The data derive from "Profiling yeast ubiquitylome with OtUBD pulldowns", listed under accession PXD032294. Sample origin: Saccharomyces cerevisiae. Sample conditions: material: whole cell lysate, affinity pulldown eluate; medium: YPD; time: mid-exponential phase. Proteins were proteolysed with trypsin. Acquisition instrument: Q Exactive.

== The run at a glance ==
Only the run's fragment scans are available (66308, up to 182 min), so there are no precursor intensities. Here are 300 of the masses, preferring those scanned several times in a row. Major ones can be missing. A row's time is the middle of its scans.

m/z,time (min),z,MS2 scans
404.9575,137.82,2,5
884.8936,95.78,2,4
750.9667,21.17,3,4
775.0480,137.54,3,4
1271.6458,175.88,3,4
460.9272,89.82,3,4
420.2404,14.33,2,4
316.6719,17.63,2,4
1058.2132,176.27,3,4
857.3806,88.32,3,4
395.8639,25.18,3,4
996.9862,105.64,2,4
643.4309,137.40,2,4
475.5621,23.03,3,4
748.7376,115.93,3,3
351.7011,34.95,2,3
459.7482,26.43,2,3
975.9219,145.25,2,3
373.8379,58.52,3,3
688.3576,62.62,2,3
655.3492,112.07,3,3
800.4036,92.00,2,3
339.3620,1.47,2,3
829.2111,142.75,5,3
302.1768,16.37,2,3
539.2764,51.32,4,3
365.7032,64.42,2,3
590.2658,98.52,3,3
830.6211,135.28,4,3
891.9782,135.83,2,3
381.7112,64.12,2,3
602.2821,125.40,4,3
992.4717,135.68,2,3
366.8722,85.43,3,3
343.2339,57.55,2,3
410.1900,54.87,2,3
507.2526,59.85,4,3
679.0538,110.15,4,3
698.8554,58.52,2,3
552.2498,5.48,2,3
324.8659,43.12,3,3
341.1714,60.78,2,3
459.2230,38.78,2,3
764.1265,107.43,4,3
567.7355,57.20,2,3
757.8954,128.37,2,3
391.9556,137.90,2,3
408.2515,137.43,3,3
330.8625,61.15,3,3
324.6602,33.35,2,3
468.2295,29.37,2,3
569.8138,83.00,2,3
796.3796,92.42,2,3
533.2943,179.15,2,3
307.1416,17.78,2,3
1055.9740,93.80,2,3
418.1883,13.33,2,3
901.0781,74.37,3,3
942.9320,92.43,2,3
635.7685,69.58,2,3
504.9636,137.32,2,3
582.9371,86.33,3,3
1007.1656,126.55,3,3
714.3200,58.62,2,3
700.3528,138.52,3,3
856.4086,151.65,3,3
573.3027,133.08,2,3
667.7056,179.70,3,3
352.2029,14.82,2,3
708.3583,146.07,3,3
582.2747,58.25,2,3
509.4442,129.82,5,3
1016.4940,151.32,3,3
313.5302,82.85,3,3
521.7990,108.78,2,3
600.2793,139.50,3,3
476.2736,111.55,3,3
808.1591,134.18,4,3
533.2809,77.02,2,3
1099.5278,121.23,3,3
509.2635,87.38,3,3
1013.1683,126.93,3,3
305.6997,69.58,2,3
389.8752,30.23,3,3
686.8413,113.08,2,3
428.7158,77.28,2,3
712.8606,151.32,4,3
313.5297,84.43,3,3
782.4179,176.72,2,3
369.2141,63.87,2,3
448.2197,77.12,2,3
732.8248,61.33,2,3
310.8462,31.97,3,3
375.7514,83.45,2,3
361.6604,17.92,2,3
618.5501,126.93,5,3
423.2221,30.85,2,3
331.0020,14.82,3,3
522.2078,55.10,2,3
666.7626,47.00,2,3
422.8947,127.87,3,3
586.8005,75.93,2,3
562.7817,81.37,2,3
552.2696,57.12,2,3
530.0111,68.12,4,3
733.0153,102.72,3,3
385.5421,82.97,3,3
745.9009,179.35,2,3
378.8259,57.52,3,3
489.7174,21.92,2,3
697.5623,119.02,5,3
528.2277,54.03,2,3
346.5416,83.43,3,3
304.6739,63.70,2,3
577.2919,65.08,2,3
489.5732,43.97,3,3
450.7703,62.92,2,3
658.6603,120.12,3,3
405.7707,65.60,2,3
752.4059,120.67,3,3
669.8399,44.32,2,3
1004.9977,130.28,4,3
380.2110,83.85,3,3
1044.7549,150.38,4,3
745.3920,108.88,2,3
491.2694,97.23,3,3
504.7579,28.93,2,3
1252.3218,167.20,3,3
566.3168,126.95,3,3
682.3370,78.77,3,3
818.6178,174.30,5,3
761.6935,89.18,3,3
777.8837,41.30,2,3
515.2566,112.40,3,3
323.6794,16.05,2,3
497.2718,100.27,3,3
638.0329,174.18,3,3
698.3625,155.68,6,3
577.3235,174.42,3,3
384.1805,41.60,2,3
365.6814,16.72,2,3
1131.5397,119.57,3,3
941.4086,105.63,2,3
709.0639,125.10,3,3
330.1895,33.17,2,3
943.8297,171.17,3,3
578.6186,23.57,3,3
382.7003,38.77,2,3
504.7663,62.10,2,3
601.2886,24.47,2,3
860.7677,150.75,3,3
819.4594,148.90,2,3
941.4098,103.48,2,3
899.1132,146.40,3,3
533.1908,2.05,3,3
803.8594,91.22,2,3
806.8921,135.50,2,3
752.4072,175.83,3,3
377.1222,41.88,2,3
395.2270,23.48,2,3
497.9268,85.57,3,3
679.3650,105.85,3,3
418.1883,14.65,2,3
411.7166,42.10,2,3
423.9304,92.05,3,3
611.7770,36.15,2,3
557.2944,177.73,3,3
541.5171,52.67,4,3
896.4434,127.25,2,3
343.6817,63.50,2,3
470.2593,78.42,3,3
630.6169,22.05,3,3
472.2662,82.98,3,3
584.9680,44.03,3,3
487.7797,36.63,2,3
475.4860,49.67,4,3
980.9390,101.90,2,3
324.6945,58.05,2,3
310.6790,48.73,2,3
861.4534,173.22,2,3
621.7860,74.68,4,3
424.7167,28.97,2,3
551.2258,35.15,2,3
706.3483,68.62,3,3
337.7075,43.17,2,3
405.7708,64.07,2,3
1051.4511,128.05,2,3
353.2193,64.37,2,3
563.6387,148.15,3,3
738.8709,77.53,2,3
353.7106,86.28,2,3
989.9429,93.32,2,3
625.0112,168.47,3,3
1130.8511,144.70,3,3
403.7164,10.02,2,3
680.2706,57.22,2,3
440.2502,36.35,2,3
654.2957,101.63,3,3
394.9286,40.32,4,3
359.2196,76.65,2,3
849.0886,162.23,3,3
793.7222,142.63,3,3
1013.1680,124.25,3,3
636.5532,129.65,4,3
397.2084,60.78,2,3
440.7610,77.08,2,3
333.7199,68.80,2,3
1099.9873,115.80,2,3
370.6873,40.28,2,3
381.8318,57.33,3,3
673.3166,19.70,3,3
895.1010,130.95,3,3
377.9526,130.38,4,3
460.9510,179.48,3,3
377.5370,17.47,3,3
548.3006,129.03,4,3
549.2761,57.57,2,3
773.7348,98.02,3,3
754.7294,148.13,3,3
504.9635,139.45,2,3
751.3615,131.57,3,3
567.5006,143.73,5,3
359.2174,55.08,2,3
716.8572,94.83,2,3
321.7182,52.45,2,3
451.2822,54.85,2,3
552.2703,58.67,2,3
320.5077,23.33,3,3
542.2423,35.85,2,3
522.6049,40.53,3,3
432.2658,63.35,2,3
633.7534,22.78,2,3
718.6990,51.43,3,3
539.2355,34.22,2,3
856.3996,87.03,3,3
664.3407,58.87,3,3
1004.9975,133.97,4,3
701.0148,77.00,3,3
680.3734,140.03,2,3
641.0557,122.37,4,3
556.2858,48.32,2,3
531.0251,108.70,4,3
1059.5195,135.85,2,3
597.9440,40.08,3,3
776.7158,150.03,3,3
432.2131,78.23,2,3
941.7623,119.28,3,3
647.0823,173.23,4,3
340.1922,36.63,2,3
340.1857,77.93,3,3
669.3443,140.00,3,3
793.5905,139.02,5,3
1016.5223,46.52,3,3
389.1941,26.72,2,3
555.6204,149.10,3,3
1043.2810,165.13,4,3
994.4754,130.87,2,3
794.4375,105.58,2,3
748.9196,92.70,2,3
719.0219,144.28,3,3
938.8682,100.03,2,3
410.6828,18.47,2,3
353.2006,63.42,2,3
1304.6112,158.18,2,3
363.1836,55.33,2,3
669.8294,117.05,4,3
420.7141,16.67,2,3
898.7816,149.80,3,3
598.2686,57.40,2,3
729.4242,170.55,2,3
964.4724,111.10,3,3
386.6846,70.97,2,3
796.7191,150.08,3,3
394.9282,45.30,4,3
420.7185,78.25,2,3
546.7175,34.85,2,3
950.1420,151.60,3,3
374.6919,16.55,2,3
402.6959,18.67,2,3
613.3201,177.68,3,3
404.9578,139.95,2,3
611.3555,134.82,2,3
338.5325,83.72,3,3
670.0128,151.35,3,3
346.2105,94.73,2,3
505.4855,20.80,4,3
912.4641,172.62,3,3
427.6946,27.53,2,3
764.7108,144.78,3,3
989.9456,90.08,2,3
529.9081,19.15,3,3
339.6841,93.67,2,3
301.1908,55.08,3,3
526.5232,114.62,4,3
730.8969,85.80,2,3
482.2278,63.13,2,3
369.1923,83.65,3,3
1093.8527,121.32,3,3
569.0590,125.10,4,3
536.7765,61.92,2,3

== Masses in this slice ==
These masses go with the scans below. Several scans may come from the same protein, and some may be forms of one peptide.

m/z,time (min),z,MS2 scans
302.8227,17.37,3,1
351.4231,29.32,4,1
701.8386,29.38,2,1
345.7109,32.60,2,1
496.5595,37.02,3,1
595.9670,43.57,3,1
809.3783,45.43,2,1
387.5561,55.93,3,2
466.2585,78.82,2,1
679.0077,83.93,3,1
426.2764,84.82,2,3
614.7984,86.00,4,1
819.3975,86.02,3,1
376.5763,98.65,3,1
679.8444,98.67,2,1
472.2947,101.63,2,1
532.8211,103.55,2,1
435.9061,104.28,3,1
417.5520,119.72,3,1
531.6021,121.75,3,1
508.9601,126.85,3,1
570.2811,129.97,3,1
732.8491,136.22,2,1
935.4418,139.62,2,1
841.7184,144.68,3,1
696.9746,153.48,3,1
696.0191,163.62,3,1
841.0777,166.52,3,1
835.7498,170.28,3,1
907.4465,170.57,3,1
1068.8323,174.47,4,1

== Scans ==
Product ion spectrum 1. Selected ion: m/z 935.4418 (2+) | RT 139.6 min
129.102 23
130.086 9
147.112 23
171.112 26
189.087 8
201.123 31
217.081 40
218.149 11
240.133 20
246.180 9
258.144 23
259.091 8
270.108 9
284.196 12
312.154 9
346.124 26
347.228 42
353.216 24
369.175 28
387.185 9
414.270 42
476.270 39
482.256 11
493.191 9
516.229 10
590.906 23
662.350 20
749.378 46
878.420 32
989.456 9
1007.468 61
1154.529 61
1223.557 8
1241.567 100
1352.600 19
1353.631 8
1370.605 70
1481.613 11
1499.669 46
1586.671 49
Likeliest peptide: LGLSEESFEESWETVK
Match probability: 99%
Runners-up: -
Peak assignments:
129.102 23 y1-H2O
130.086 9 y1-NH3
147.112 23 y1
171.112 26 b2
189.087 8 int. SE-CO
201.123 31 int. LS
217.081 40 int. SE
218.149 11 ?
240.133 20 int. GLS-H2O
246.180 9 y2
258.144 23 int. GLS
259.091 8 int. EE
270.108 9 ?
284.196 12 b3
312.154 9 ?
346.124 26 int. SEE
347.228 42 y3
353.216 24 b4-H2O
369.175 28 ?
387.185 9 int. GLSE
414.270 42 ?
476.270 39 y4
482.256 11 b5-H2O
493.191 9 int. EESF
516.229 10 ?
590.906 23 ?
662.350 20 y5
749.378 46 y6
878.420 32 y7
989.456 9 y8-H2O
1007.468 61 y8
1154.529 61 y9
1223.557 8 y10-H2O
1241.567 100 y10
1352.600 19 y11-H2O
1353.631 8 ?
1370.605 70 y11
1481.613 11 ?
1499.669 46 y12
1586.671 49 y13

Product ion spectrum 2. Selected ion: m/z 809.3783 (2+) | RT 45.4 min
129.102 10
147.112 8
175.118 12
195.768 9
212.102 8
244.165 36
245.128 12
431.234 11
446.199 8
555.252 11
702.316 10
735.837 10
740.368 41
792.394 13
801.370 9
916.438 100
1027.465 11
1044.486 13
Likeliest peptide: FPNSQQPDSAGASSPK
Match probability: 90%
Runners-up: -
Peak assignments:
129.102 10 y1-H2O
147.112 8 y1
175.118 12 ?
195.768 9 ?
212.102 8 int. PN
244.165 36 y2
245.128 12 b2
431.234 11 ?
446.199 8 b4
555.252 11 int. PNSQQ
702.316 10 b6
735.837 10 y15²⁺
740.368 41 ?
792.394 13 ?
801.370 9 y9-H2O
916.438 100 y10
1027.465 11 y11-NH3
1044.486 13 y11

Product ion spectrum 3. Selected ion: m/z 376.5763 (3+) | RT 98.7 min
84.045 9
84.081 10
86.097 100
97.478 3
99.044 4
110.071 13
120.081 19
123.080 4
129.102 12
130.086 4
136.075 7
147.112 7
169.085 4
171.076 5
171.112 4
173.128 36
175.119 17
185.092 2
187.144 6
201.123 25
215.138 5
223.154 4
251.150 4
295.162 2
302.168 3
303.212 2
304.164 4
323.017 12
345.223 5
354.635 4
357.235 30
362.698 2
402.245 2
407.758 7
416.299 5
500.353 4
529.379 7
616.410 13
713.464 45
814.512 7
Likeliest peptide: LSLTPSILKR
Match probability: 99%
Runners-up: -
Peak assignments:
84.045 9 ?
84.081 10 imm K-NH3
86.097 100 imm L/I
97.478 3 ?
99.044 4 ?
110.071 13 ?
120.081 19 ?
123.080 4 ?
129.102 12 ?
130.086 4 ?
136.075 7 ?
147.112 7 ?
169.085 4 ?
171.076 5 ?
171.112 4 ?
173.128 36 a2
175.119 17 y1
185.092 2 int. PS
187.144 6 int. LT-CO
201.123 25 b2
215.138 5 int. LT
223.154 4 ?
251.150 4 ?
295.162 2 ?
302.168 3 int. SLT
303.212 2 y2
304.164 4 ?
323.017 12 ?
345.223 5 ?
354.635 4 ?
357.235 30 y6²⁺
362.698 2 ?
402.245 2 ?
407.758 7 y7²⁺
416.299 5 y3
500.353 4 ?
529.379 7 y4
616.410 13 y5
713.464 45 y6
814.512 7 y7

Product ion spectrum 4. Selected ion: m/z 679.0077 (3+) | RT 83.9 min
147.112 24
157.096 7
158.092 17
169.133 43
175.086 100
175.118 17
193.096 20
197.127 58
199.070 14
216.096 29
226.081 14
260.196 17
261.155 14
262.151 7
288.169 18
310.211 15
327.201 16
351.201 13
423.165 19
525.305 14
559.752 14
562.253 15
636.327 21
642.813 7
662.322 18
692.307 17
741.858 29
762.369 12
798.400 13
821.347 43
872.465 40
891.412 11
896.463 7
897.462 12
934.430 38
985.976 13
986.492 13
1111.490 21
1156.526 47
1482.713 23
Likeliest peptide: NEPVIPTKPSSSQWSYSK
Match probability: 90%
Runners-up: -
Peak assignments:
147.112 24 y1
157.096 7 ?
158.092 17 ?
169.133 43 ?
175.086 100 ?
175.118 17 ?
193.096 20 ?
197.127 58 ?
199.070 14 ?
216.096 29 a2
226.081 14 b2-H2O
260.196 17 ?
261.155 14 ?
262.151 7 ?
288.169 18 ?
310.211 15 int. PVI
327.201 16 int. PTK
351.201 13 ?
423.165 19 ?
525.305 14 ?
559.752 14 ?
562.253 15 ?
636.327 21 ?
642.813 7 y11²⁺
662.322 18 ?
692.307 17 ?
741.858 29 y13²⁺
762.369 12 ?
798.400 13 y14²⁺
821.347 43 ?
872.465 40 ?
891.412 11 ?
896.463 7 y16²⁺
897.462 12 ?
934.430 38 ?
985.976 13 ?
986.492 13 ?
1111.490 21 ?
1156.526 47 y10
1482.713 23 y13

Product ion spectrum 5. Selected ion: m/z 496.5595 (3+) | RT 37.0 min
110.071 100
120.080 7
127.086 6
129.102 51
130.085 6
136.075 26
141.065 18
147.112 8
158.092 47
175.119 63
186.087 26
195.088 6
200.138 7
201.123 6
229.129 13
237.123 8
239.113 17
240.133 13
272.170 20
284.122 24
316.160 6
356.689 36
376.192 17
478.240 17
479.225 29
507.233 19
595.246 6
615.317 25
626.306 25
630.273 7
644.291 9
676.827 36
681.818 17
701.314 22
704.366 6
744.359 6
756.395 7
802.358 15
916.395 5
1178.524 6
Likeliest peptide: NALSGENTGHMSNR
Match probability: 99%
Runners-up: -
Peak assignments:
110.071 100 imm H
120.080 7 ?
127.086 6 ?
129.102 51 ?
130.085 6 ?
136.075 26 ?
141.065 18 ?
147.112 8 ?
158.092 47 a2
175.119 63 y1
186.087 26 b2
195.088 6 int. GH
200.138 7 ?
201.123 6 int. LS
229.129 13 ?
237.123 8 ?
239.113 17 ?
240.133 13 ?
272.170 20 ?
284.122 24 ?
316.160 6 ?
356.689 36 ?
376.192 17 y3
478.240 17 ?
479.225 29 ?
507.233 19 y4
595.246 6 y11²⁺
615.317 25 ?
626.306 25 ?
630.273 7 ?
644.291 9 y5
676.827 36 ?
681.818 17 ?
701.314 22 y6
704.366 6 ?
744.359 6 ?
756.395 7 ?
802.358 15 y7
916.395 5 y8
1178.524 6 ?

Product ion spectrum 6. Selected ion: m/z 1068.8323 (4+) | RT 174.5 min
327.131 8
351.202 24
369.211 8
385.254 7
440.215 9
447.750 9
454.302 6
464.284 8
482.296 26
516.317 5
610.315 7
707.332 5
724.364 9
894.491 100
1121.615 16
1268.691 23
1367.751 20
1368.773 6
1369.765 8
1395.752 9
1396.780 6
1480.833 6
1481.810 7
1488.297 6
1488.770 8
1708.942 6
Likeliest peptide: YLPGITLPDNLVANPDLIDSVKDVDIIVFNIPHQFLPR selected as M+1
Match probability: 50%
Runners-up: YLPGITLPDN[+0.9840]LVANPDLIDSVKDVDIIVFNIPHQFLPR (prob. 5%); something else (prob. 45%)
A deamidated peptide is hard to tell from a heavier isotope of the unmodified one.
Peak assignments, assuming the first:
327.131 8 int. PDN
351.202 24 ?
369.211 8 int. PGIT
385.254 7 y3
440.215 9 int. LPDN
447.750 9 y7²⁺
454.302 6 ?
464.284 8 ?
482.296 26 int. PGITL
516.317 5 ?
610.315 7 int. PDNLVA
707.332 5 ?
724.364 9 ?
894.491 100 y7
1121.615 16 y9
1268.691 23 y10
1367.751 20 b13
1368.773 6 ?
1369.765 8 ?
1395.752 9 y24²⁺
1396.780 6 ?
1480.833 6 y12
1481.810 7 b14
1488.297 6 y26²⁺
1488.770 8 ?
1708.942 6 y14

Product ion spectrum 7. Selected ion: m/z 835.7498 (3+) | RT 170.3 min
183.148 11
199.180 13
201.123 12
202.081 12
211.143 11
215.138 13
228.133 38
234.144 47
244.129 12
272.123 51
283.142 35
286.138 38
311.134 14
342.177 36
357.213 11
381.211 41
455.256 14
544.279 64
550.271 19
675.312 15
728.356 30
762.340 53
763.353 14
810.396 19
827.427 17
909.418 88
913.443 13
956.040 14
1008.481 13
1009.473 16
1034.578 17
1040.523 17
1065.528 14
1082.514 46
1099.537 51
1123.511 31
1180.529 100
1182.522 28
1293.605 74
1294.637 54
Likeliest peptide: LNNLTGDVSNAILGDVFSMYFSK
Match probability: 99%
Runners-up: -
Peak assignments:
183.148 11 ?
199.180 13 ?
201.123 12 ?
202.081 12 int. SN
211.143 11 ?
215.138 13 int. LT
228.133 38 b2
234.144 47 y2
244.129 12 ?
272.123 51 int. GDV
283.142 35 ?
286.138 38 int. LGD
311.134 14 ?
342.177 36 b3
357.213 11 ?
381.211 41 y3
455.256 14 b4
544.279 64 y4
550.271 19 ?
675.312 15 y5
728.356 30 b7
762.340 53 y6
763.353 14 ?
810.396 19 b8-NH3
827.427 17 b8
909.418 88 y7
913.443 13 ?
956.040 14 ?
1008.481 13 y8
1009.473 16 ?
1034.578 17 ?
1040.523 17 ?
1065.528 14 ?
1082.514 46 y20²⁺
1099.537 51 b11
1123.511 31 y9
1180.529 100 y10
1182.522 28 ?
1293.605 74 y11
1294.637 54 ?

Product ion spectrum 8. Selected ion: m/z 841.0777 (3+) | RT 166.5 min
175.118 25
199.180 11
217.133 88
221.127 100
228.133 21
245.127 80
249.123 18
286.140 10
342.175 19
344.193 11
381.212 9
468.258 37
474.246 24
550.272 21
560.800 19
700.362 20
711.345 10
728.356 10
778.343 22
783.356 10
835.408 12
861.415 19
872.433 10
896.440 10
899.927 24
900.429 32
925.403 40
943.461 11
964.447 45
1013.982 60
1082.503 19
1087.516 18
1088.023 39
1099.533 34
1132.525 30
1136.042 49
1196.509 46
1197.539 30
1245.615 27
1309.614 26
Relative to scan 7, this peptide measures about 15.98 Da heavier. Shared peaks include that scan's b2, b3, b7, b11 and y3. Moved by the same mass: that scan's y7 to 925.40, y10 to 1196.51, y11 to 1309.61.
Likeliest peptide: LNNLTGDVSNAILGDVFSM[+15.9949]YFSK
Match probability: 90%
Runners-up: -
Peak assignments:
175.118 25 ?
199.180 11 ?
217.133 88 ?
221.127 100 ?
228.133 21 b2
245.127 80 ?
249.123 18 ?
286.140 10 int. LGD
342.175 19 b3
344.193 11 ?
381.212 9 y3
468.258 37 ?
474.246 24 ?
550.272 21 ?
560.800 19 ?
700.362 20 a7
711.345 10 ?
728.356 10 b7
778.343 22 y6
783.356 10 ?
835.408 12 precursor-NH3³⁺
861.415 19 y7-CH4SO
872.433 10 ?
896.440 10 b9-H2O
899.927 24 ?
900.429 32 ?
925.403 40 y7
943.461 11 ?
964.447 45 ?
1013.982 60 ?
1082.503 19 b11-NH3
1087.516 18 ?
1088.023 39 ?
1099.533 34 b11
1132.525 30 y10-CH4SO
1136.042 49 ?
1196.509 46 y10
1197.539 30 ?
1245.615 27 y11-CH4SO
1309.614 26 y11

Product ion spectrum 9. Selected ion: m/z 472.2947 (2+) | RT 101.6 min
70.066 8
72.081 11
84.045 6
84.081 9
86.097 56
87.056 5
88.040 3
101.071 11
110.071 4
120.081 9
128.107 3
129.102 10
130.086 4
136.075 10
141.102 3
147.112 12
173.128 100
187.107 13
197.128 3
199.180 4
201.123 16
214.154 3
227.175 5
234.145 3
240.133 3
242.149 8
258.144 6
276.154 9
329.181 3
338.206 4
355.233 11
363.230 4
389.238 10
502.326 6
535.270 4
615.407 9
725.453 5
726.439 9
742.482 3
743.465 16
Likeliest peptide: SIQLLIEK
Match probability: 99%
Runners-up: -
Peak assignments:
70.066 8 ?
72.081 11 ?
84.045 6 imm E-H2O
84.081 9 imm K-NH3
86.097 56 imm L/I
87.056 5 ?
88.040 3 ?
101.071 11 imm Q
110.071 4 ?
120.081 9 ?
128.107 3 ?
129.102 10 y1-H2O
130.086 4 y1-NH3
136.075 10 ?
141.102 3 ?
147.112 12 y1
173.128 100 a2
187.107 13 ?
197.128 3 ?
199.180 4 int. LL-CO
201.123 16 b2
214.154 3 int. IQ-CO
227.175 5 int. LL
234.145 3 ?
240.133 3 ?
242.149 8 int. IQ
258.144 6 y2-H2O
276.154 9 y2
329.181 3 b3
338.206 4 ?
355.233 11 int. IQL
363.230 4 y6-H2O²⁺
389.238 10 y3
502.326 6 y4
535.270 4 ?
615.407 9 y5
725.453 5 y6-H2O
726.439 9 y6-NH3
742.482 3 ?
743.465 16 y6

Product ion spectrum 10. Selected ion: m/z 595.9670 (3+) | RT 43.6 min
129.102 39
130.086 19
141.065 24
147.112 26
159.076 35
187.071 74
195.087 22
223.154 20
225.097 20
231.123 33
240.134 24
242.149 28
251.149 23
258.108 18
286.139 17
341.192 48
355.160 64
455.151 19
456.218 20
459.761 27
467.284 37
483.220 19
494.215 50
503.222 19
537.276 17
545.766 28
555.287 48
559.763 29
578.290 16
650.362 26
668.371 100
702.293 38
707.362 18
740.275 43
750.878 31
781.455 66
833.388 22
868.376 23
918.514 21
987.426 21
Likeliest peptide: GEVSHDDKHIIVDGHK
Match probability: 99%
Runners-up: -
Peak assignments:
129.102 39 y1-H2O
130.086 19 y1-NH3
141.065 24 ?
147.112 26 y1
159.076 35 a2
187.071 74 b2
195.087 22 int. GH
223.154 20 int. HI-CO
225.097 20 int. SH
231.123 33 ?
240.134 24 ?
242.149 28 ?
251.149 23 int. HI
258.108 18 ?
286.139 17 b3
341.192 48 y3
355.160 64 b4-H2O
455.151 19 int. SHDD
456.218 20 y4
459.761 27 y8²⁺
467.284 37 ?
483.220 19 ?
494.215 50 b9-H2O²⁺
503.222 19 b9²⁺
537.276 17 y5-H2O
545.766 28 ?
555.287 48 y5
559.763 29 b10²⁺
578.290 16 ?
650.362 26 y6-H2O
668.371 100 y6
702.293 38 ?
707.362 18 y12²⁺
740.275 43 b7
750.878 31 y13²⁺
781.455 66 y7
833.388 22 ?
868.376 23 b8
918.514 21 y8
987.426 21 b9-H2O

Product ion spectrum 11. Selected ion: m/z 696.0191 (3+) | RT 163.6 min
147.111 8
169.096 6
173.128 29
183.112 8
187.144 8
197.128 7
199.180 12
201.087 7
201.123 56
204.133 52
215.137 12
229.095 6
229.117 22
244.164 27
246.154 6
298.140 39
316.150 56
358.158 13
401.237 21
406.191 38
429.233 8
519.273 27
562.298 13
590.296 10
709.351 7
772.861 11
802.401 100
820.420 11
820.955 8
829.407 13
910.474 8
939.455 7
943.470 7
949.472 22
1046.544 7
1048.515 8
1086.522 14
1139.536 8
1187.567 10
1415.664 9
Likeliest peptide: LSDIIEDLTHEAMVISN[+0.9840]GK
Match probability: 98%
Runners-up: -
Peak assignments:
147.111 8 y1
169.096 6 ?
173.128 29 a2
183.112 8 b2-H2O
187.144 8 int. LT-CO
197.128 7 int. LT-H2O
199.180 12 ?
201.087 7 int. EA
201.123 56 b2
204.133 52 y2
215.137 12 int. LT
229.095 6 ?
229.117 22 int. DI
244.164 27 ?
246.154 6 ?
298.140 39 b3-H2O
316.150 56 b3
358.158 13 int. IED
401.237 21 a4
406.191 38 y4
429.233 8 b4
519.273 27 y5
562.298 13 ?
590.296 10 ?
709.351 7 ?
772.861 11 y14²⁺
802.401 100 y8-H2O
820.420 11 y8
820.955 8 ?
829.407 13 y15²⁺
910.474 8 ?
939.455 7 ?
943.470 7 y17²⁺
949.472 22 y9
1046.544 7 ?
1048.515 8 ?
1086.522 14 y10
1139.536 8 ?
1187.567 10 y11
1415.664 9 y13

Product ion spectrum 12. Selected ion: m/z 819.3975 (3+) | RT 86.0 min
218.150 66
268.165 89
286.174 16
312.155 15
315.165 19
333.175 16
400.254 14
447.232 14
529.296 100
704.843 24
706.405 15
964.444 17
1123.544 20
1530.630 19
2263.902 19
Likeliest peptide: ATLIHEDDFYKHDNEVPVDAK
Match probability: 90%
Runners-up: -
Peak assignments:
218.150 66 y2
268.165 89 b3-H2O
286.174 16 b3
312.155 15 int. PVD
315.165 19 y3-H2O
333.175 16 y3
400.254 14 ?
447.232 14 ?
529.296 100 y5
704.843 24 ?
706.405 15 ?
964.444 17 b16²⁺
1123.544 20 y10
1530.630 19 ?
2263.902 19 ?

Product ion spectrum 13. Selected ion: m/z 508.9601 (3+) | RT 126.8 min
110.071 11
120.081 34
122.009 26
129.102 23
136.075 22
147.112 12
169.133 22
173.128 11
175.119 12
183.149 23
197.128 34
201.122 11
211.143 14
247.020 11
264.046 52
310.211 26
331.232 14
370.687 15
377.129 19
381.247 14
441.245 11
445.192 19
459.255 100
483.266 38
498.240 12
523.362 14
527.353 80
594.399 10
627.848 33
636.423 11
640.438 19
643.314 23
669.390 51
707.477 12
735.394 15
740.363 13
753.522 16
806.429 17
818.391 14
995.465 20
Likeliest peptide: VKVPVIAC[+45.9877]PLPSQK
Match probability: 90%
Runners-up: -
Peak assignments:
110.071 11 ?
120.081 34 ?
122.009 26 ?
129.102 23 y1-H2O
136.075 22 ?
147.112 12 y1
169.133 22 ?
173.128 11 ?
175.119 12 ?
183.149 23 ?
197.128 34 ?
201.122 11 ?
211.143 14 b2-NH3
247.020 11 ?
264.046 52 ?
310.211 26 b3-NH3
331.232 14 ?
370.687 15 ?
377.129 19 ?
381.247 14 int. PVIA
441.245 11 y4-H2O
445.192 19 ?
459.255 100 y4
483.266 38 ?
498.240 12 ?
523.362 14 b5
527.353 80 ?
594.399 10 ?
627.848 33 ?
636.423 11 ?
640.438 19 ?
643.314 23 ?
669.390 51 y6
707.477 12 b7
735.394 15 ?
740.363 13 ?
753.522 16 ?
806.429 17 ?
818.391 14 y7
995.465 20 ?

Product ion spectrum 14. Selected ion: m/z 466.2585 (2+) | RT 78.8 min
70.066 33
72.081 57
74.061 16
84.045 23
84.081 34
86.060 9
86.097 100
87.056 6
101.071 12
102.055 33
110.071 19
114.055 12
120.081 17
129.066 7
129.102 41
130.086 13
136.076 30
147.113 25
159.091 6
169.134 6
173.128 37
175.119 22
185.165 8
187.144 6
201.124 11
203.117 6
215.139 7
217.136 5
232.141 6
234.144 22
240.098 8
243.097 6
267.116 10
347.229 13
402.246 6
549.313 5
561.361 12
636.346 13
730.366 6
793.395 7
Likeliest peptide: [+42.0106]-AEQTLLSK
Match probability: 99%
Runners-up: -
Peak assignments:
70.066 33 ?
72.081 57 ?
74.061 16 imm T
84.045 23 imm E-H2O
84.081 34 imm K-NH3
86.060 9 a1
86.097 100 imm L/I
87.056 6 ?
101.071 12 imm Q
102.055 33 imm E
110.071 19 ?
114.055 12 b1
120.081 17 ?
129.066 7 ?
129.102 41 y1-H2O
130.086 13 y1-NH3
136.076 30 ?
147.113 25 y1
159.091 6 ?
169.134 6 ?
173.128 37 ?
175.119 22 ?
185.165 8 ?
187.144 6 ?
201.124 11 ?
203.117 6 ?
215.139 7 ?
217.136 5 ?
232.141 6 ?
234.144 22 y2
240.098 8 ?
243.097 6 b2
267.116 10 ?
347.229 13 y3
402.246 6 ?
549.313 5 ?
561.361 12 y5
636.346 13 ?
730.366 6 ?
793.395 7 ?

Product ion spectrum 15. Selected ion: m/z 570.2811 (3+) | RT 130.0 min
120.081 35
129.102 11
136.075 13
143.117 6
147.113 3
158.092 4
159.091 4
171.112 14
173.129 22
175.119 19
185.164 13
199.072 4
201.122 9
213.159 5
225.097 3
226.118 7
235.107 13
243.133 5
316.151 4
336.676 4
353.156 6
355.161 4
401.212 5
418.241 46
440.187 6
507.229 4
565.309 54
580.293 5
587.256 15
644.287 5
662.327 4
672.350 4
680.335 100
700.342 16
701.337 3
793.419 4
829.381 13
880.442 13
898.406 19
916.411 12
Likeliest peptide: SQHSFLESIDFGSVR
Match probability: 99%
Runners-up: -
Peak assignments:
120.081 35 imm F
129.102 11 ?
136.075 13 ?
143.117 6 ?
147.113 3 ?
158.092 4 y1-NH3
159.091 4 ?
171.112 14 ?
173.129 22 int. SI-CO
175.119 19 y1
185.164 13 ?
199.072 4 b2-NH3
201.122 9 int. SI
213.159 5 ?
225.097 3 int. HS
226.118 7 ?
235.107 13 int. SF
243.133 5 int. LE
316.151 4 int. SID
336.676 4 ?
353.156 6 b3
355.161 4 ?
401.212 5 y4-NH3
418.241 46 y4
440.187 6 b4
507.229 4 ?
565.309 54 y5
580.293 5 ?
587.256 15 b5
644.287 5 ?
662.327 4 y6-H2O
672.350 4 ?
680.335 100 y6
700.342 16 b6
701.337 3 ?
793.419 4 y7
829.381 13 b7
880.442 13 y8
898.406 19 b8-H2O
916.411 12 b8

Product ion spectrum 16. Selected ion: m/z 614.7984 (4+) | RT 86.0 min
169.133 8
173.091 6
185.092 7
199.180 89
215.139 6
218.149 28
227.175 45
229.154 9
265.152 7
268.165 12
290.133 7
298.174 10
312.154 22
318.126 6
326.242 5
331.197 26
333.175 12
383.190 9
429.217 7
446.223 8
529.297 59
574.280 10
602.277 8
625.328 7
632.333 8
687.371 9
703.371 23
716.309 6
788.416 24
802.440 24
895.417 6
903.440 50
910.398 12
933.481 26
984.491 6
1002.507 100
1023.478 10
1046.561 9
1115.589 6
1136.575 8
Same neutral mass as scan 12, in a different charge state and at about the same time. The peaks in common include that scan's y2, y3 and y5.
Likeliest peptide: ATLIHEDDFYKHDNEVPVDAK
Match probability: 90%
Runners-up: -
Peak assignments:
169.133 8 ?
173.091 6 b2
185.092 7 ?
199.180 89 ?
215.139 6 ?
218.149 28 y2
227.175 45 ?
229.154 9 ?
265.152 7 y5²⁺
268.165 12 b3-H2O
290.133 7 ?
298.174 10 ?
312.154 22 ?
318.126 6 ?
326.242 5 ?
331.197 26 ?
333.175 12 y3
383.190 9 ?
429.217 7 ?
446.223 8 ?
529.297 59 y5
574.280 10 ?
602.277 8 ?
625.328 7 ?
632.333 8 ?
687.371 9 ?
703.371 23 ?
716.309 6 ?
788.416 24 ?
802.440 24 ?
895.417 6 b8
903.440 50 ?
910.398 12 ?
933.481 26 ?
984.491 6 ?
1002.507 100 ?
1023.478 10 ?
1046.561 9 ?
1115.589 6 ?
1136.575 8 ?

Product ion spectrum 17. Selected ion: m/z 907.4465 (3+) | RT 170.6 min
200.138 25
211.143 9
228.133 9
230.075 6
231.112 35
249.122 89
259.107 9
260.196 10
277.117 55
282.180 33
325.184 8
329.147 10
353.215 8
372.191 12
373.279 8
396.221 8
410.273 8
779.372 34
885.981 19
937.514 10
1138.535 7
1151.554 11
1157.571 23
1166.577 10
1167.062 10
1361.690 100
Likeliest peptide: EFINDDDTPIAKPLSWVC[+45.9877]QEILK
Match probability: 90%
Runners-up: -
Peak assignments:
200.138 25 int. AK
211.143 9 int. PI
228.133 9 int. IN
230.075 6 int. ND
231.112 35 ?
249.122 89 a2
259.107 9 b2-H2O
260.196 10 y2
277.117 55 b2
282.180 33 int. PIA
325.184 8 ?
329.147 10 ?
353.215 8 ?
372.191 12 b3-H2O
373.279 8 y3
396.221 8 ?
410.273 8 int. PIAK
779.372 34 y6
885.981 19 y15²⁺
937.514 10 ?
1138.535 7 ?
1151.554 11 y9
1157.571 23 ?
1166.577 10 ?
1167.062 10 ?
1361.690 100 y11

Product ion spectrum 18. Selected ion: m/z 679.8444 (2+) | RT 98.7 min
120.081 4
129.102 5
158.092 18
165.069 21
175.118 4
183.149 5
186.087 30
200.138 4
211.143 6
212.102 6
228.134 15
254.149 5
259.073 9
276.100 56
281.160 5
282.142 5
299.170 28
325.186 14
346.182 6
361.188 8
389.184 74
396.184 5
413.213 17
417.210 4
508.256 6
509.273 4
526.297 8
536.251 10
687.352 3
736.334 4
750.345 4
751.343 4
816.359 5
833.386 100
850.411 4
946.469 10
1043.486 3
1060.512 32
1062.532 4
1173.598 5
Likeliest peptide: NAINIPFNEGNR
Match probability: 99%
Runners-up: -
Peak assignments:
120.081 4 imm F
129.102 5 ?
158.092 18 a2
165.069 21 ?
175.118 4 y1
183.149 5 int. IP-CO
186.087 30 b2
200.138 4 int. IN-CO
211.143 6 int. IP
212.102 6 ?
228.134 15 int. IN
254.149 5 ?
259.073 9 ?
276.100 56 ?
281.160 5 b3-H2O
282.142 5 b3-NH3
299.170 28 b3
325.186 14 int. NIP
346.182 6 y3
361.188 8 ?
389.184 74 ?
396.184 5 b4-NH3
413.213 17 b4
417.210 4 ?
508.256 6 ?
509.273 4 b5-NH3
526.297 8 b5
536.251 10 ?
687.352 3 ?
736.334 4 y6
750.345 4 ?
751.343 4 ?
816.359 5 y7-NH3
833.386 100 y7
850.411 4 ?
946.469 10 y8
1043.486 3 y9-NH3
1060.512 32 y9
1062.532 4 ?
1173.598 5 y10

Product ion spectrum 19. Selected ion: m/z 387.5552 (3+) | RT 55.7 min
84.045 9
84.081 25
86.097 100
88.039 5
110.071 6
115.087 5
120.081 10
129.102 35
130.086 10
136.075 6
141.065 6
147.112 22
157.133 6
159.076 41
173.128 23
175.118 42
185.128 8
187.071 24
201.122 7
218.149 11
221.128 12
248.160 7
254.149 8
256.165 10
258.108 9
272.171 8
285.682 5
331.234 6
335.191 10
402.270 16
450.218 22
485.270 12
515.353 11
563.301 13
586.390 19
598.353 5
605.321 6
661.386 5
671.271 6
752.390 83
Likeliest peptide: IKQDLLDSTK
Match probability: 99%
Runners-up: -
Peak assignments:
84.045 9 imm Q-NH3
84.081 25 imm K-NH3
86.097 100 imm L/I
88.039 5 imm D
110.071 6 ?
115.087 5 ?
120.081 10 ?
129.102 35 y1-H2O
130.086 10 y1-NH3
136.075 6 ?
141.065 6 ?
147.112 22 y1
157.133 6 ?
159.076 41 ?
173.128 23 ?
175.118 42 ?
185.128 8 ?
187.071 24 ?
201.122 7 ?
218.149 11 ?
221.128 12 ?
248.160 7 y2
254.149 8 ?
256.165 10 ?
258.108 9 ?
272.171 8 ?
285.682 5 ?
331.234 6 ?
335.191 10 y3
402.270 16 ?
450.218 22 y4
485.270 12 b4
515.353 11 ?
563.301 13 y5
586.390 19 ?
598.353 5 b5
605.321 6 ?
661.386 5 ?
671.271 6 ?
752.390 83 ?

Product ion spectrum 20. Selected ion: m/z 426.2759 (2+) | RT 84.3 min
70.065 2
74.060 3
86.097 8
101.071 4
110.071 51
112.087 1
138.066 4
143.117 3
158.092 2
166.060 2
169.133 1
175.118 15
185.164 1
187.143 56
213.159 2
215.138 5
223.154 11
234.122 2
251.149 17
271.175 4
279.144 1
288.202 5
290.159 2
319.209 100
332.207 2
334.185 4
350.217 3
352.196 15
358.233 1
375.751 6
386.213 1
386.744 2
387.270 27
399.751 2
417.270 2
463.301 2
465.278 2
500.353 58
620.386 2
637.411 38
Likeliest peptide: HILIISR
Match probability: 75%
Runners-up: something else (prob. 25%)
Peak assignments:
70.065 2 ?
74.060 3 ?
86.097 8 imm L/I
101.071 4 ?
110.071 51 imm H
112.087 1 imm R-NH3
138.066 4 ?
143.117 3 ?
158.092 2 y1-NH3
166.060 2 ?
169.133 1 ?
175.118 15 y1
185.164 1 ?
187.143 56 ?
213.159 2 ?
215.138 5 ?
223.154 11 a2
234.122 2 ?
251.149 17 b2
271.175 4 ?
279.144 1 ?
288.202 5 ?
290.159 2 ?
319.209 100 ?
332.207 2 ?
334.185 4 ?
350.217 3 ?
352.196 15 ?
358.233 1 ?
375.751 6 ?
386.213 1 ?
386.744 2 ?
387.270 27 ?
399.751 2 ?
417.270 2 precursor-H2O²⁺
463.301 2 ?
465.278 2 ?
500.353 58 ?
620.386 2 ?
637.411 38 ?

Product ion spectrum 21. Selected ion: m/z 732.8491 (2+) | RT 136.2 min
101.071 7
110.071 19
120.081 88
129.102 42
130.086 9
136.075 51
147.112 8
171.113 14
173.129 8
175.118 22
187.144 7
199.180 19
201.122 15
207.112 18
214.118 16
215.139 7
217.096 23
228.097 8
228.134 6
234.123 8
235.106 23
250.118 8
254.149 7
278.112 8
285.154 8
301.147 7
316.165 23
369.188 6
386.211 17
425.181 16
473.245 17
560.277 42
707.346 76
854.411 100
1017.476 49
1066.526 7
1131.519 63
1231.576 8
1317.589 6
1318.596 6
Likeliest peptide: FSVNYFFSSPNR
Match probability: 99%
Runners-up: -
Peak assignments:
101.071 7 ?
110.071 19 ?
120.081 88 imm F
129.102 42 ?
130.086 9 ?
136.075 51 imm Y
147.112 8 ?
171.113 14 ?
173.129 8 ?
175.118 22 y1
187.144 7 ?
199.180 19 ?
201.122 15 ?
207.112 18 a2
214.118 16 int. VN
215.139 7 ?
217.096 23 b2-H2O
228.097 8 ?
228.134 6 ?
234.123 8 ?
235.106 23 b2
250.118 8 int. NY-CO
254.149 7 ?
278.112 8 int. NY
285.154 8 ?
301.147 7 int. SVN
316.165 23 b3-H2O
369.188 6 y3-NH3
386.211 17 y3
425.181 16 int. NYF
473.245 17 y4
560.277 42 y5
707.346 76 y6
854.411 100 y7
1017.476 49 y8
1066.526 7 ?
1131.519 63 y9
1231.576 8 ?
1317.589 6 ?
1318.596 6 ?

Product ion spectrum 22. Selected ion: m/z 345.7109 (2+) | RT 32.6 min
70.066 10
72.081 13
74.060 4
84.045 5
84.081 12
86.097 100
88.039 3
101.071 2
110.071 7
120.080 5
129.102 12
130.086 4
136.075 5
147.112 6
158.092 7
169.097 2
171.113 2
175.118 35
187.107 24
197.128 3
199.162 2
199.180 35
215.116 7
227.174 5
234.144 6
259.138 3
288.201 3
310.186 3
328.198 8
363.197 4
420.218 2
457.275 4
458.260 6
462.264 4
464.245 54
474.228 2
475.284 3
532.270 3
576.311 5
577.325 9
Likeliest peptide: no peptide assigned

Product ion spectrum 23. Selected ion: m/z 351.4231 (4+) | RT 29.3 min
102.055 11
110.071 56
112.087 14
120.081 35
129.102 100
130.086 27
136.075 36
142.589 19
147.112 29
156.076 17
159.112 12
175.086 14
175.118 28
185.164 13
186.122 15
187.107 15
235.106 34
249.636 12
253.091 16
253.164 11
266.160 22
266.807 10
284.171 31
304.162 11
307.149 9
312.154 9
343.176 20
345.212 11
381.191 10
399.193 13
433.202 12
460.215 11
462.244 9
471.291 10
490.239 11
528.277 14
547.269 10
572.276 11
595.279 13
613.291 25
Likeliest peptide: DFRGEGKDVDHK
Match probability: 99%
Runners-up: -
Peak assignments:
102.055 11 imm E
110.071 56 imm H
112.087 14 imm R-NH3
120.081 35 imm F
129.102 100 y1-H2O
130.086 27 y1-NH3
136.075 36 ?
142.589 19 y2²⁺
147.112 29 y1
156.076 17 ?
159.112 12 ?
175.086 14 ?
175.118 28 ?
185.164 13 ?
186.122 15 int. GK
187.107 15 ?
235.106 34 a2
249.636 12 y4²⁺
253.091 16 int. DH
253.164 11 ?
266.160 22 y2-H2O
266.807 10 y7³⁺
284.171 31 y2
304.162 11 ?
307.149 9 y5²⁺
312.154 9 ?
343.176 20 ?
345.212 11 ?
381.191 10 y3-H2O
399.193 13 y3
433.202 12 ?
460.215 11 ?
462.244 9 ?
471.291 10 ?
490.239 11 int. FRGE
528.277 14 ?
547.269 10 ?
572.276 11 ?
595.279 13 y5-H2O
613.291 25 y5

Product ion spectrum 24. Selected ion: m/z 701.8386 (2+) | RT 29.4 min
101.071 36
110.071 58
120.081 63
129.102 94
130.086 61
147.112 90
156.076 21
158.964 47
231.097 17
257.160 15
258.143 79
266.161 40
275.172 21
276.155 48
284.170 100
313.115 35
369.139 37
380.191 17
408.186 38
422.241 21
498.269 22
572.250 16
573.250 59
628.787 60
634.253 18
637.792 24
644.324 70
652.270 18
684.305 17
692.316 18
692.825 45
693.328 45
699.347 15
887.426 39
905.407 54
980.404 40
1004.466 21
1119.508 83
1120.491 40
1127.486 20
Likeliest peptide: DFRGEGKDVDHK
Match probability: 90%
Runners-up: -
Peak assignments:
101.071 36 ?
110.071 58 imm H
120.081 63 imm F
129.102 94 y1-H2O
130.086 61 y1-NH3
147.112 90 y1
156.076 21 ?
158.964 47 ?
231.097 17 ?
257.160 15 ?
258.143 79 ?
266.161 40 y2-H2O
275.172 21 ?
276.155 48 ?
284.170 100 y2
313.115 35 ?
369.139 37 ?
380.191 17 ?
408.186 38 ?
422.241 21 ?
498.269 22 y4
572.250 16 ?
573.250 59 ?
628.787 60 b11²⁺
634.253 18 ?
637.792 24 ?
644.324 70 y11²⁺
652.270 18 ?
684.305 17 ?
692.316 18 ?
692.825 45 precursor-H2O²⁺
693.328 45 precursor-NH3²⁺
699.347 15 ?
887.426 39 ?
905.407 54 b8
980.404 40 ?
1004.466 21 b9
1119.508 83 b10
1120.491 40 ?
1127.486 20 ?

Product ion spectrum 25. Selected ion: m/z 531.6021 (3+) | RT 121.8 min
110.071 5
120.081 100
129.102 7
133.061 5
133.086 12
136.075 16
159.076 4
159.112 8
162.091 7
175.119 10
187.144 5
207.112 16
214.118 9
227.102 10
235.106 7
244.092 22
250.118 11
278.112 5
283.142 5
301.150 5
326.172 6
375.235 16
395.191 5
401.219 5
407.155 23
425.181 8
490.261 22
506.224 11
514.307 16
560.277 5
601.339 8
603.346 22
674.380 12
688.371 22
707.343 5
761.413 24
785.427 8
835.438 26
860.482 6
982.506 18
Compared with scan 21, the neutral mass is about 128.10 Da heavier. Shared peaks include scan 21's b2. Moved by the same mass: that scan's y3 to 514.31 (y4 here), y4 to 601.34 (y5 here), y5 to 688.37 (y6 here), y6 to 835.44 (y7 here), y7 to 982.51 (y8 here).
Likeliest peptide: FSVNYFFSSPNRK
Match probability: 98%
Runners-up: -
Peak assignments:
110.071 5 ?
120.081 100 imm F
129.102 7 y1-H2O
133.061 5 ?
133.086 12 ?
136.075 16 imm Y
159.076 4 ?
159.112 8 ?
162.091 7 ?
175.119 10 ?
187.144 5 ?
207.112 16 a2
214.118 9 int. VN
227.102 10 ?
235.106 7 b2
244.092 22 ?
250.118 11 int. NY-CO
278.112 5 int. NY
283.142 5 ?
301.150 5 int. SVN
326.172 6 ?
375.235 16 ?
395.191 5 ?
401.219 5 ?
407.155 23 ?
425.181 8 int. NYF
490.261 22 ?
506.224 11 ?
514.307 16 y4
560.277 5 ?
601.339 8 y5
603.346 22 ?
674.380 12 ?
688.371 22 y6
707.343 5 ?
761.413 24 ?
785.427 8 ?
835.438 26 y7
860.482 6 ?
982.506 18 y8

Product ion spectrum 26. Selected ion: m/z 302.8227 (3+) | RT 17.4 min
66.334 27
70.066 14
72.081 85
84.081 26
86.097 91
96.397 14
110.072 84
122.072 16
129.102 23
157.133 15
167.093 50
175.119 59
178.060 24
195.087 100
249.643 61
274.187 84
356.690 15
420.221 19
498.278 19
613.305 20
Likeliest peptide: GHVDSHVR
Match probability: 99%
Runners-up: -
Peak assignments:
66.334 27 ?
70.066 14 ?
72.081 85 imm V
84.081 26 ?
86.097 91 ?
96.397 14 ?
110.072 84 imm H
122.072 16 ?
129.102 23 ?
157.133 15 ?
167.093 50 a2
175.119 59 y1
178.060 24 ?
195.087 100 b2
249.643 61 y4²⁺
274.187 84 y2
356.690 15 y6²⁺
420.221 19 ?
498.278 19 y4
613.305 20 y5

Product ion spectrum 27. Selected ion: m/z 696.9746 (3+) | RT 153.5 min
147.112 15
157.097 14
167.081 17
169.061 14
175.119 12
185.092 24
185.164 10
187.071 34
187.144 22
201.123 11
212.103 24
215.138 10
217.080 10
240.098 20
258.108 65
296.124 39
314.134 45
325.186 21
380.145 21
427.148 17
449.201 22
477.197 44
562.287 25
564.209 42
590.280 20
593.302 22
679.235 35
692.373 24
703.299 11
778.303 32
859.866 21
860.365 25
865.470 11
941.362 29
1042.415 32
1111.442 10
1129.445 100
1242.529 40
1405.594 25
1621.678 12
Likeliest peptide: EGALPSEYLSTYVDHC[+45.9877]MK
Match probability: 99%
Runners-up: -
Peak assignments:
147.112 15 y1
157.097 14 int. PS-CO
167.081 17 int. PS-H2O
169.061 14 b2-H2O
175.119 12 ?
185.092 24 int. PS
185.164 10 ?
187.071 34 b2
187.144 22 ?
201.123 11 int. LS
212.103 24 ?
215.138 10 ?
217.080 10 int. SE
240.098 20 b3-H2O
258.108 65 b3
296.124 39 int. PSE-H2O
314.134 45 int. PSE
325.186 21 ?
380.145 21 int. SEY
427.148 17 y3
449.201 22 ?
477.197 44 int. PSEY
562.287 25 ?
564.209 42 y4
590.280 20 int. PSEYL
593.302 22 ?
679.235 35 y5
692.373 24 ?
703.299 11 y11²⁺
778.303 32 y6
859.866 21 y14²⁺
860.365 25 y14²⁺ M+1
865.470 11 ?
941.362 29 y7
1042.415 32 y8
1111.442 10 y9-H2O
1129.445 100 y9
1242.529 40 y10
1405.594 25 y11
1621.678 12 y13

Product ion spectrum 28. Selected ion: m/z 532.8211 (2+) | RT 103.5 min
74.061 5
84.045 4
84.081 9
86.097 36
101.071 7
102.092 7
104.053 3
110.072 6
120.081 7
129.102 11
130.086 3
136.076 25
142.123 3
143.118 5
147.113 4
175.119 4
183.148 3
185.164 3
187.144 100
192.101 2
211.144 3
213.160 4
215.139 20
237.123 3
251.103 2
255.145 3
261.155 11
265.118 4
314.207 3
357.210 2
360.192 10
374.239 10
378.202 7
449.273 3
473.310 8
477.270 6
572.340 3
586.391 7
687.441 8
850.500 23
Likeliest peptide: TIYTIVLNK
Match probability: 99%
Runners-up: -
Peak assignments:
74.061 5 a1
84.045 4 ?
84.081 9 imm K-NH3
86.097 36 imm L/I
101.071 7 ?
102.092 7 ?
104.053 3 ?
110.072 6 ?
120.081 7 ?
129.102 11 y1-H2O
130.086 3 y1-NH3
136.076 25 imm Y
142.123 3 ?
143.118 5 ?
147.113 4 y1
175.119 4 ?
183.148 3 ?
185.164 3 int. IV-CO
187.144 100 a2
192.101 2 ?
211.144 3 ?
213.160 4 int. IV
215.139 20 b2
237.123 3 int. YT-CO
251.103 2 ?
255.145 3 ?
261.155 11 y2
265.118 4 int. YT
314.207 3 int. TIV
357.210 2 y3-NH3
360.192 10 b3-H2O
374.239 10 y3
378.202 7 b3
449.273 3 ?
473.310 8 y4
477.270 6 int. YTIV
572.340 3 ?
586.391 7 y5
687.441 8 y6
850.500 23 y7

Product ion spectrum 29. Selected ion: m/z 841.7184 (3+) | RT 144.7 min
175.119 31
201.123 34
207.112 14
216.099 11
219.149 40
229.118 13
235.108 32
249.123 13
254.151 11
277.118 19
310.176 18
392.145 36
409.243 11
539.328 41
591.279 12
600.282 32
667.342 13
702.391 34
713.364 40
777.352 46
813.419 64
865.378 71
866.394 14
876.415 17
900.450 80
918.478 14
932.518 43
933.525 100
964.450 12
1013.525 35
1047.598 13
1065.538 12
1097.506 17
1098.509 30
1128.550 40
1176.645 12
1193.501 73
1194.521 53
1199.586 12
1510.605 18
Likeliest peptide: YAIDHIYSDDMADLSFEQVYK
Match probability: 99%
Runners-up: -
Peak assignments:
175.119 31 ?
201.123 34 ?
207.112 14 a2
216.099 11 ?
219.149 40 ?
229.118 13 ?
235.108 32 b2
249.123 13 ?
254.151 11 ?
277.118 19 ?
310.176 18 y2
392.145 36 ?
409.243 11 y3
539.328 41 ?
591.279 12 ?
600.282 32 b5
667.342 13 ?
702.391 34 ?
713.364 40 b6
777.352 46 ?
813.419 64 y6
865.378 71 ?
866.394 14 ?
876.415 17 b7
900.450 80 y7
918.478 14 ?
932.518 43 ?
933.525 100 ?
964.450 12 ?
1013.525 35 y8
1047.598 13 ?
1065.538 12 ?
1097.506 17 ?
1098.509 30 ?
1128.550 40 y9
1176.645 12 ?
1193.501 73 b10
1194.521 53 ?
1199.586 12 y10
1510.605 18 b13

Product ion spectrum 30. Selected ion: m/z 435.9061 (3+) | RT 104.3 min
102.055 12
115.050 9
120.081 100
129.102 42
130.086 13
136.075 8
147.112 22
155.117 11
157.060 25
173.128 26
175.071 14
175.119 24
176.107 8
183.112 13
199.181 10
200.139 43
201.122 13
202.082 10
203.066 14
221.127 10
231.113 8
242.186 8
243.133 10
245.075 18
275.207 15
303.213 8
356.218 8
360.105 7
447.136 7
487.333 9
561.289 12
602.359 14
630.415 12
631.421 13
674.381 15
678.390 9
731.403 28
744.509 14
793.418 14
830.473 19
Likeliest peptide: KKTSAQSPTTEK
Match probability: 50%
Runners-up: KMMLQEELRK (prob. 5%); something else (prob. 45%)
More than one sequence is compatible with the scan.
Peak assignments, assuming the first:
102.055 12 imm E
115.050 9 ?
120.081 100 ?
129.102 42 b2²⁺
130.086 13 y1-NH3
136.075 8 ?
147.112 22 y1
155.117 11 ?
157.060 25 ?
173.128 26 ?
175.071 14 ?
175.119 24 ?
176.107 8 ?
183.112 13 ?
199.181 10 ?
200.139 43 ?
201.122 13 ?
202.082 10 ?
203.066 14 ?
221.127 10 ?
231.113 8 y4-NH3²⁺
242.186 8 ?
243.133 10 ?
245.075 18 ?
275.207 15 ?
303.213 8 ?
356.218 8 ?
360.105 7 ?
447.136 7 ?
487.333 9 ?
561.289 12 ?
602.359 14 ?
630.415 12 ?
631.421 13 ?
674.381 15 ?
678.390 9 ?
731.403 28 b7
744.509 14 ?
793.418 14 ?
830.473 19 ?

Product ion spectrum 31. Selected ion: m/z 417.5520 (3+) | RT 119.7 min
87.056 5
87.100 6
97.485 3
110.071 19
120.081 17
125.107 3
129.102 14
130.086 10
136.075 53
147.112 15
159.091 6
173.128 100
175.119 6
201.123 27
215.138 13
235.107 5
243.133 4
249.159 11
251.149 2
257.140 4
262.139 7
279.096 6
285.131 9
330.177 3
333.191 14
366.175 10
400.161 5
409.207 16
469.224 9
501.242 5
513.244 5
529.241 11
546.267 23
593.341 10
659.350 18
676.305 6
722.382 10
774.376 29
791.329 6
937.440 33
Likeliest peptide: LSLYDIHFDK
Match probability: 99%
Runners-up: -
Peak assignments:
87.056 5 ?
87.100 6 ?
97.485 3 ?
110.071 19 imm H
120.081 17 imm F
125.107 3 ?
129.102 14 y1-H2O
130.086 10 y1-NH3
136.075 53 imm Y
147.112 15 y1
159.091 6 ?
173.128 100 a2
175.119 6 ?
201.123 27 b2
215.138 13 ?
235.107 5 ?
243.133 4 ?
249.159 11 ?
251.149 2 int. IH
257.140 4 int. HF-CO
262.139 7 y2
279.096 6 int. YD
285.131 9 int. HF
330.177 3 y5²⁺
333.191 14 ?
366.175 10 int. DIH
400.161 5 int. HFD
409.207 16 y3
469.224 9 y7²⁺
501.242 5 ?
513.244 5 int. DIHF
529.241 11 y4-NH3
546.267 23 y4
593.341 10 ?
659.350 18 y5
676.305 6 ?
722.382 10 ?
774.376 29 y6
791.329 6 ?
937.440 33 y7

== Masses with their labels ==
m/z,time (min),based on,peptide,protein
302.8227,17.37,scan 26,GHVDSHVR,GPD1
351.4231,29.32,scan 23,DFRGEGKDVDHK,GPD1
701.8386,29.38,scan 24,DFRGEGKDVDHK,GPD1
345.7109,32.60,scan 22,unknown,-
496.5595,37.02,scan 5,NALSGENTGHMSNR,THO2
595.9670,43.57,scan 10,GEVSHDDKHIIVDGHK,TDH2
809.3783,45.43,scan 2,FPNSQQPDSAGASSPK,SND1
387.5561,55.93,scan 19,IKQDLLDSTK,CUL3
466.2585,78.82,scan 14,[+42.0106]-AEQTLLSK,THO2
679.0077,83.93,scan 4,NEPVIPTKPSSSQWSYSK,THO2
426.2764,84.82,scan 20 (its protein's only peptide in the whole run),HILIISR (uncertain),"YAT2, if the peptide is right (rests on one peptide)"
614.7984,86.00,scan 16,ATLIHEDDFYKHDNEVPVDAK,NRK1
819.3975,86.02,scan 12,ATLIHEDDFYKHDNEVPVDAK,NRK1
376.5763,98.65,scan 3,LSLTPSILKR,CUL3
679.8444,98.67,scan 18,NAINIPFNEGNR,CUL3
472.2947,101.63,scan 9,SIQLLIEK,CUL3
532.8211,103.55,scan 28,TIYTIVLNK,CUL3
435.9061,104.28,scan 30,KKTSAQSPTTEK (uncertain),"MSB1, if the peptide is right"
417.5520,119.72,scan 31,LSLYDIHFDK,THO2
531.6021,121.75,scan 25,FSVNYFFSSPNRK,CUL3
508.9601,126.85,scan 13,VKVPVIAC[+45.9877]PLPSQK,CUL3
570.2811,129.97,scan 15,SQHSFLESIDFGSVR,CUL3
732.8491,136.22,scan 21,FSVNYFFSSPNR,CUL3
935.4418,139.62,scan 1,LGLSEESFEESWETVK,CUL3
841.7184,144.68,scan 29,YAIDHIYSDDMADLSFEQVYK,CUL3
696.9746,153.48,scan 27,EGALPSEYLSTYVDHC[+45.9877]MK,CUL3
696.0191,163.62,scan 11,LSDIIEDLTHEAMVISN[+0.9840]GK,CUL3
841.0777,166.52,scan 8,LNNLTGDVSNAILGDVFSM[+15.9949]YFSK,CUL3
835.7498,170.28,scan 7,LNNLTGDVSNAILGDVFSMYFSK,CUL3
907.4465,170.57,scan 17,EFINDDDTPIAKPLSWVC[+45.9877]QEILK,NRK1
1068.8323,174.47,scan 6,YLPGITLPDNLVANPDLIDSVKDVDIIVFNIPHQFLPR selected as M+1 (uncertain),"GPD1, if the peptide is right"

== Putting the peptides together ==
- Scans 1, 3, 7, 8, 9, 11, 13, 15, 18, 19, 21, 25, 27, 28 and 29: 14 peptides of Cullin-3 (CUL3, P53202). These scans cover residues 15-60, 265-283, 312-323, 342-397, 409-418, 632-658 and 710-727 of its 744 residues.
- Scans 4, 5, 14 and 31: 4 peptides of THO complex subunit 2 (THO2, P53552). These scans cover residues 2-9, 951-960, 968-981 and 1280-1297 of its 1597 residues.
- Scans 12, 16 and 17: 2 peptides of Nicotinamide riboside kinase (NRK1, P53915). These scans cover residues 33-53 and 214-236 of its 240 residues.
- Scans 23, 24 and 26: 2 peptides of Glycerol-3-phosphate dehydrogenase [NAD(+)] 1 (GPD1, Q00055). These scans cover residues 139-146 and 205-216 of its 391 residues. Scan 6 may belong here too.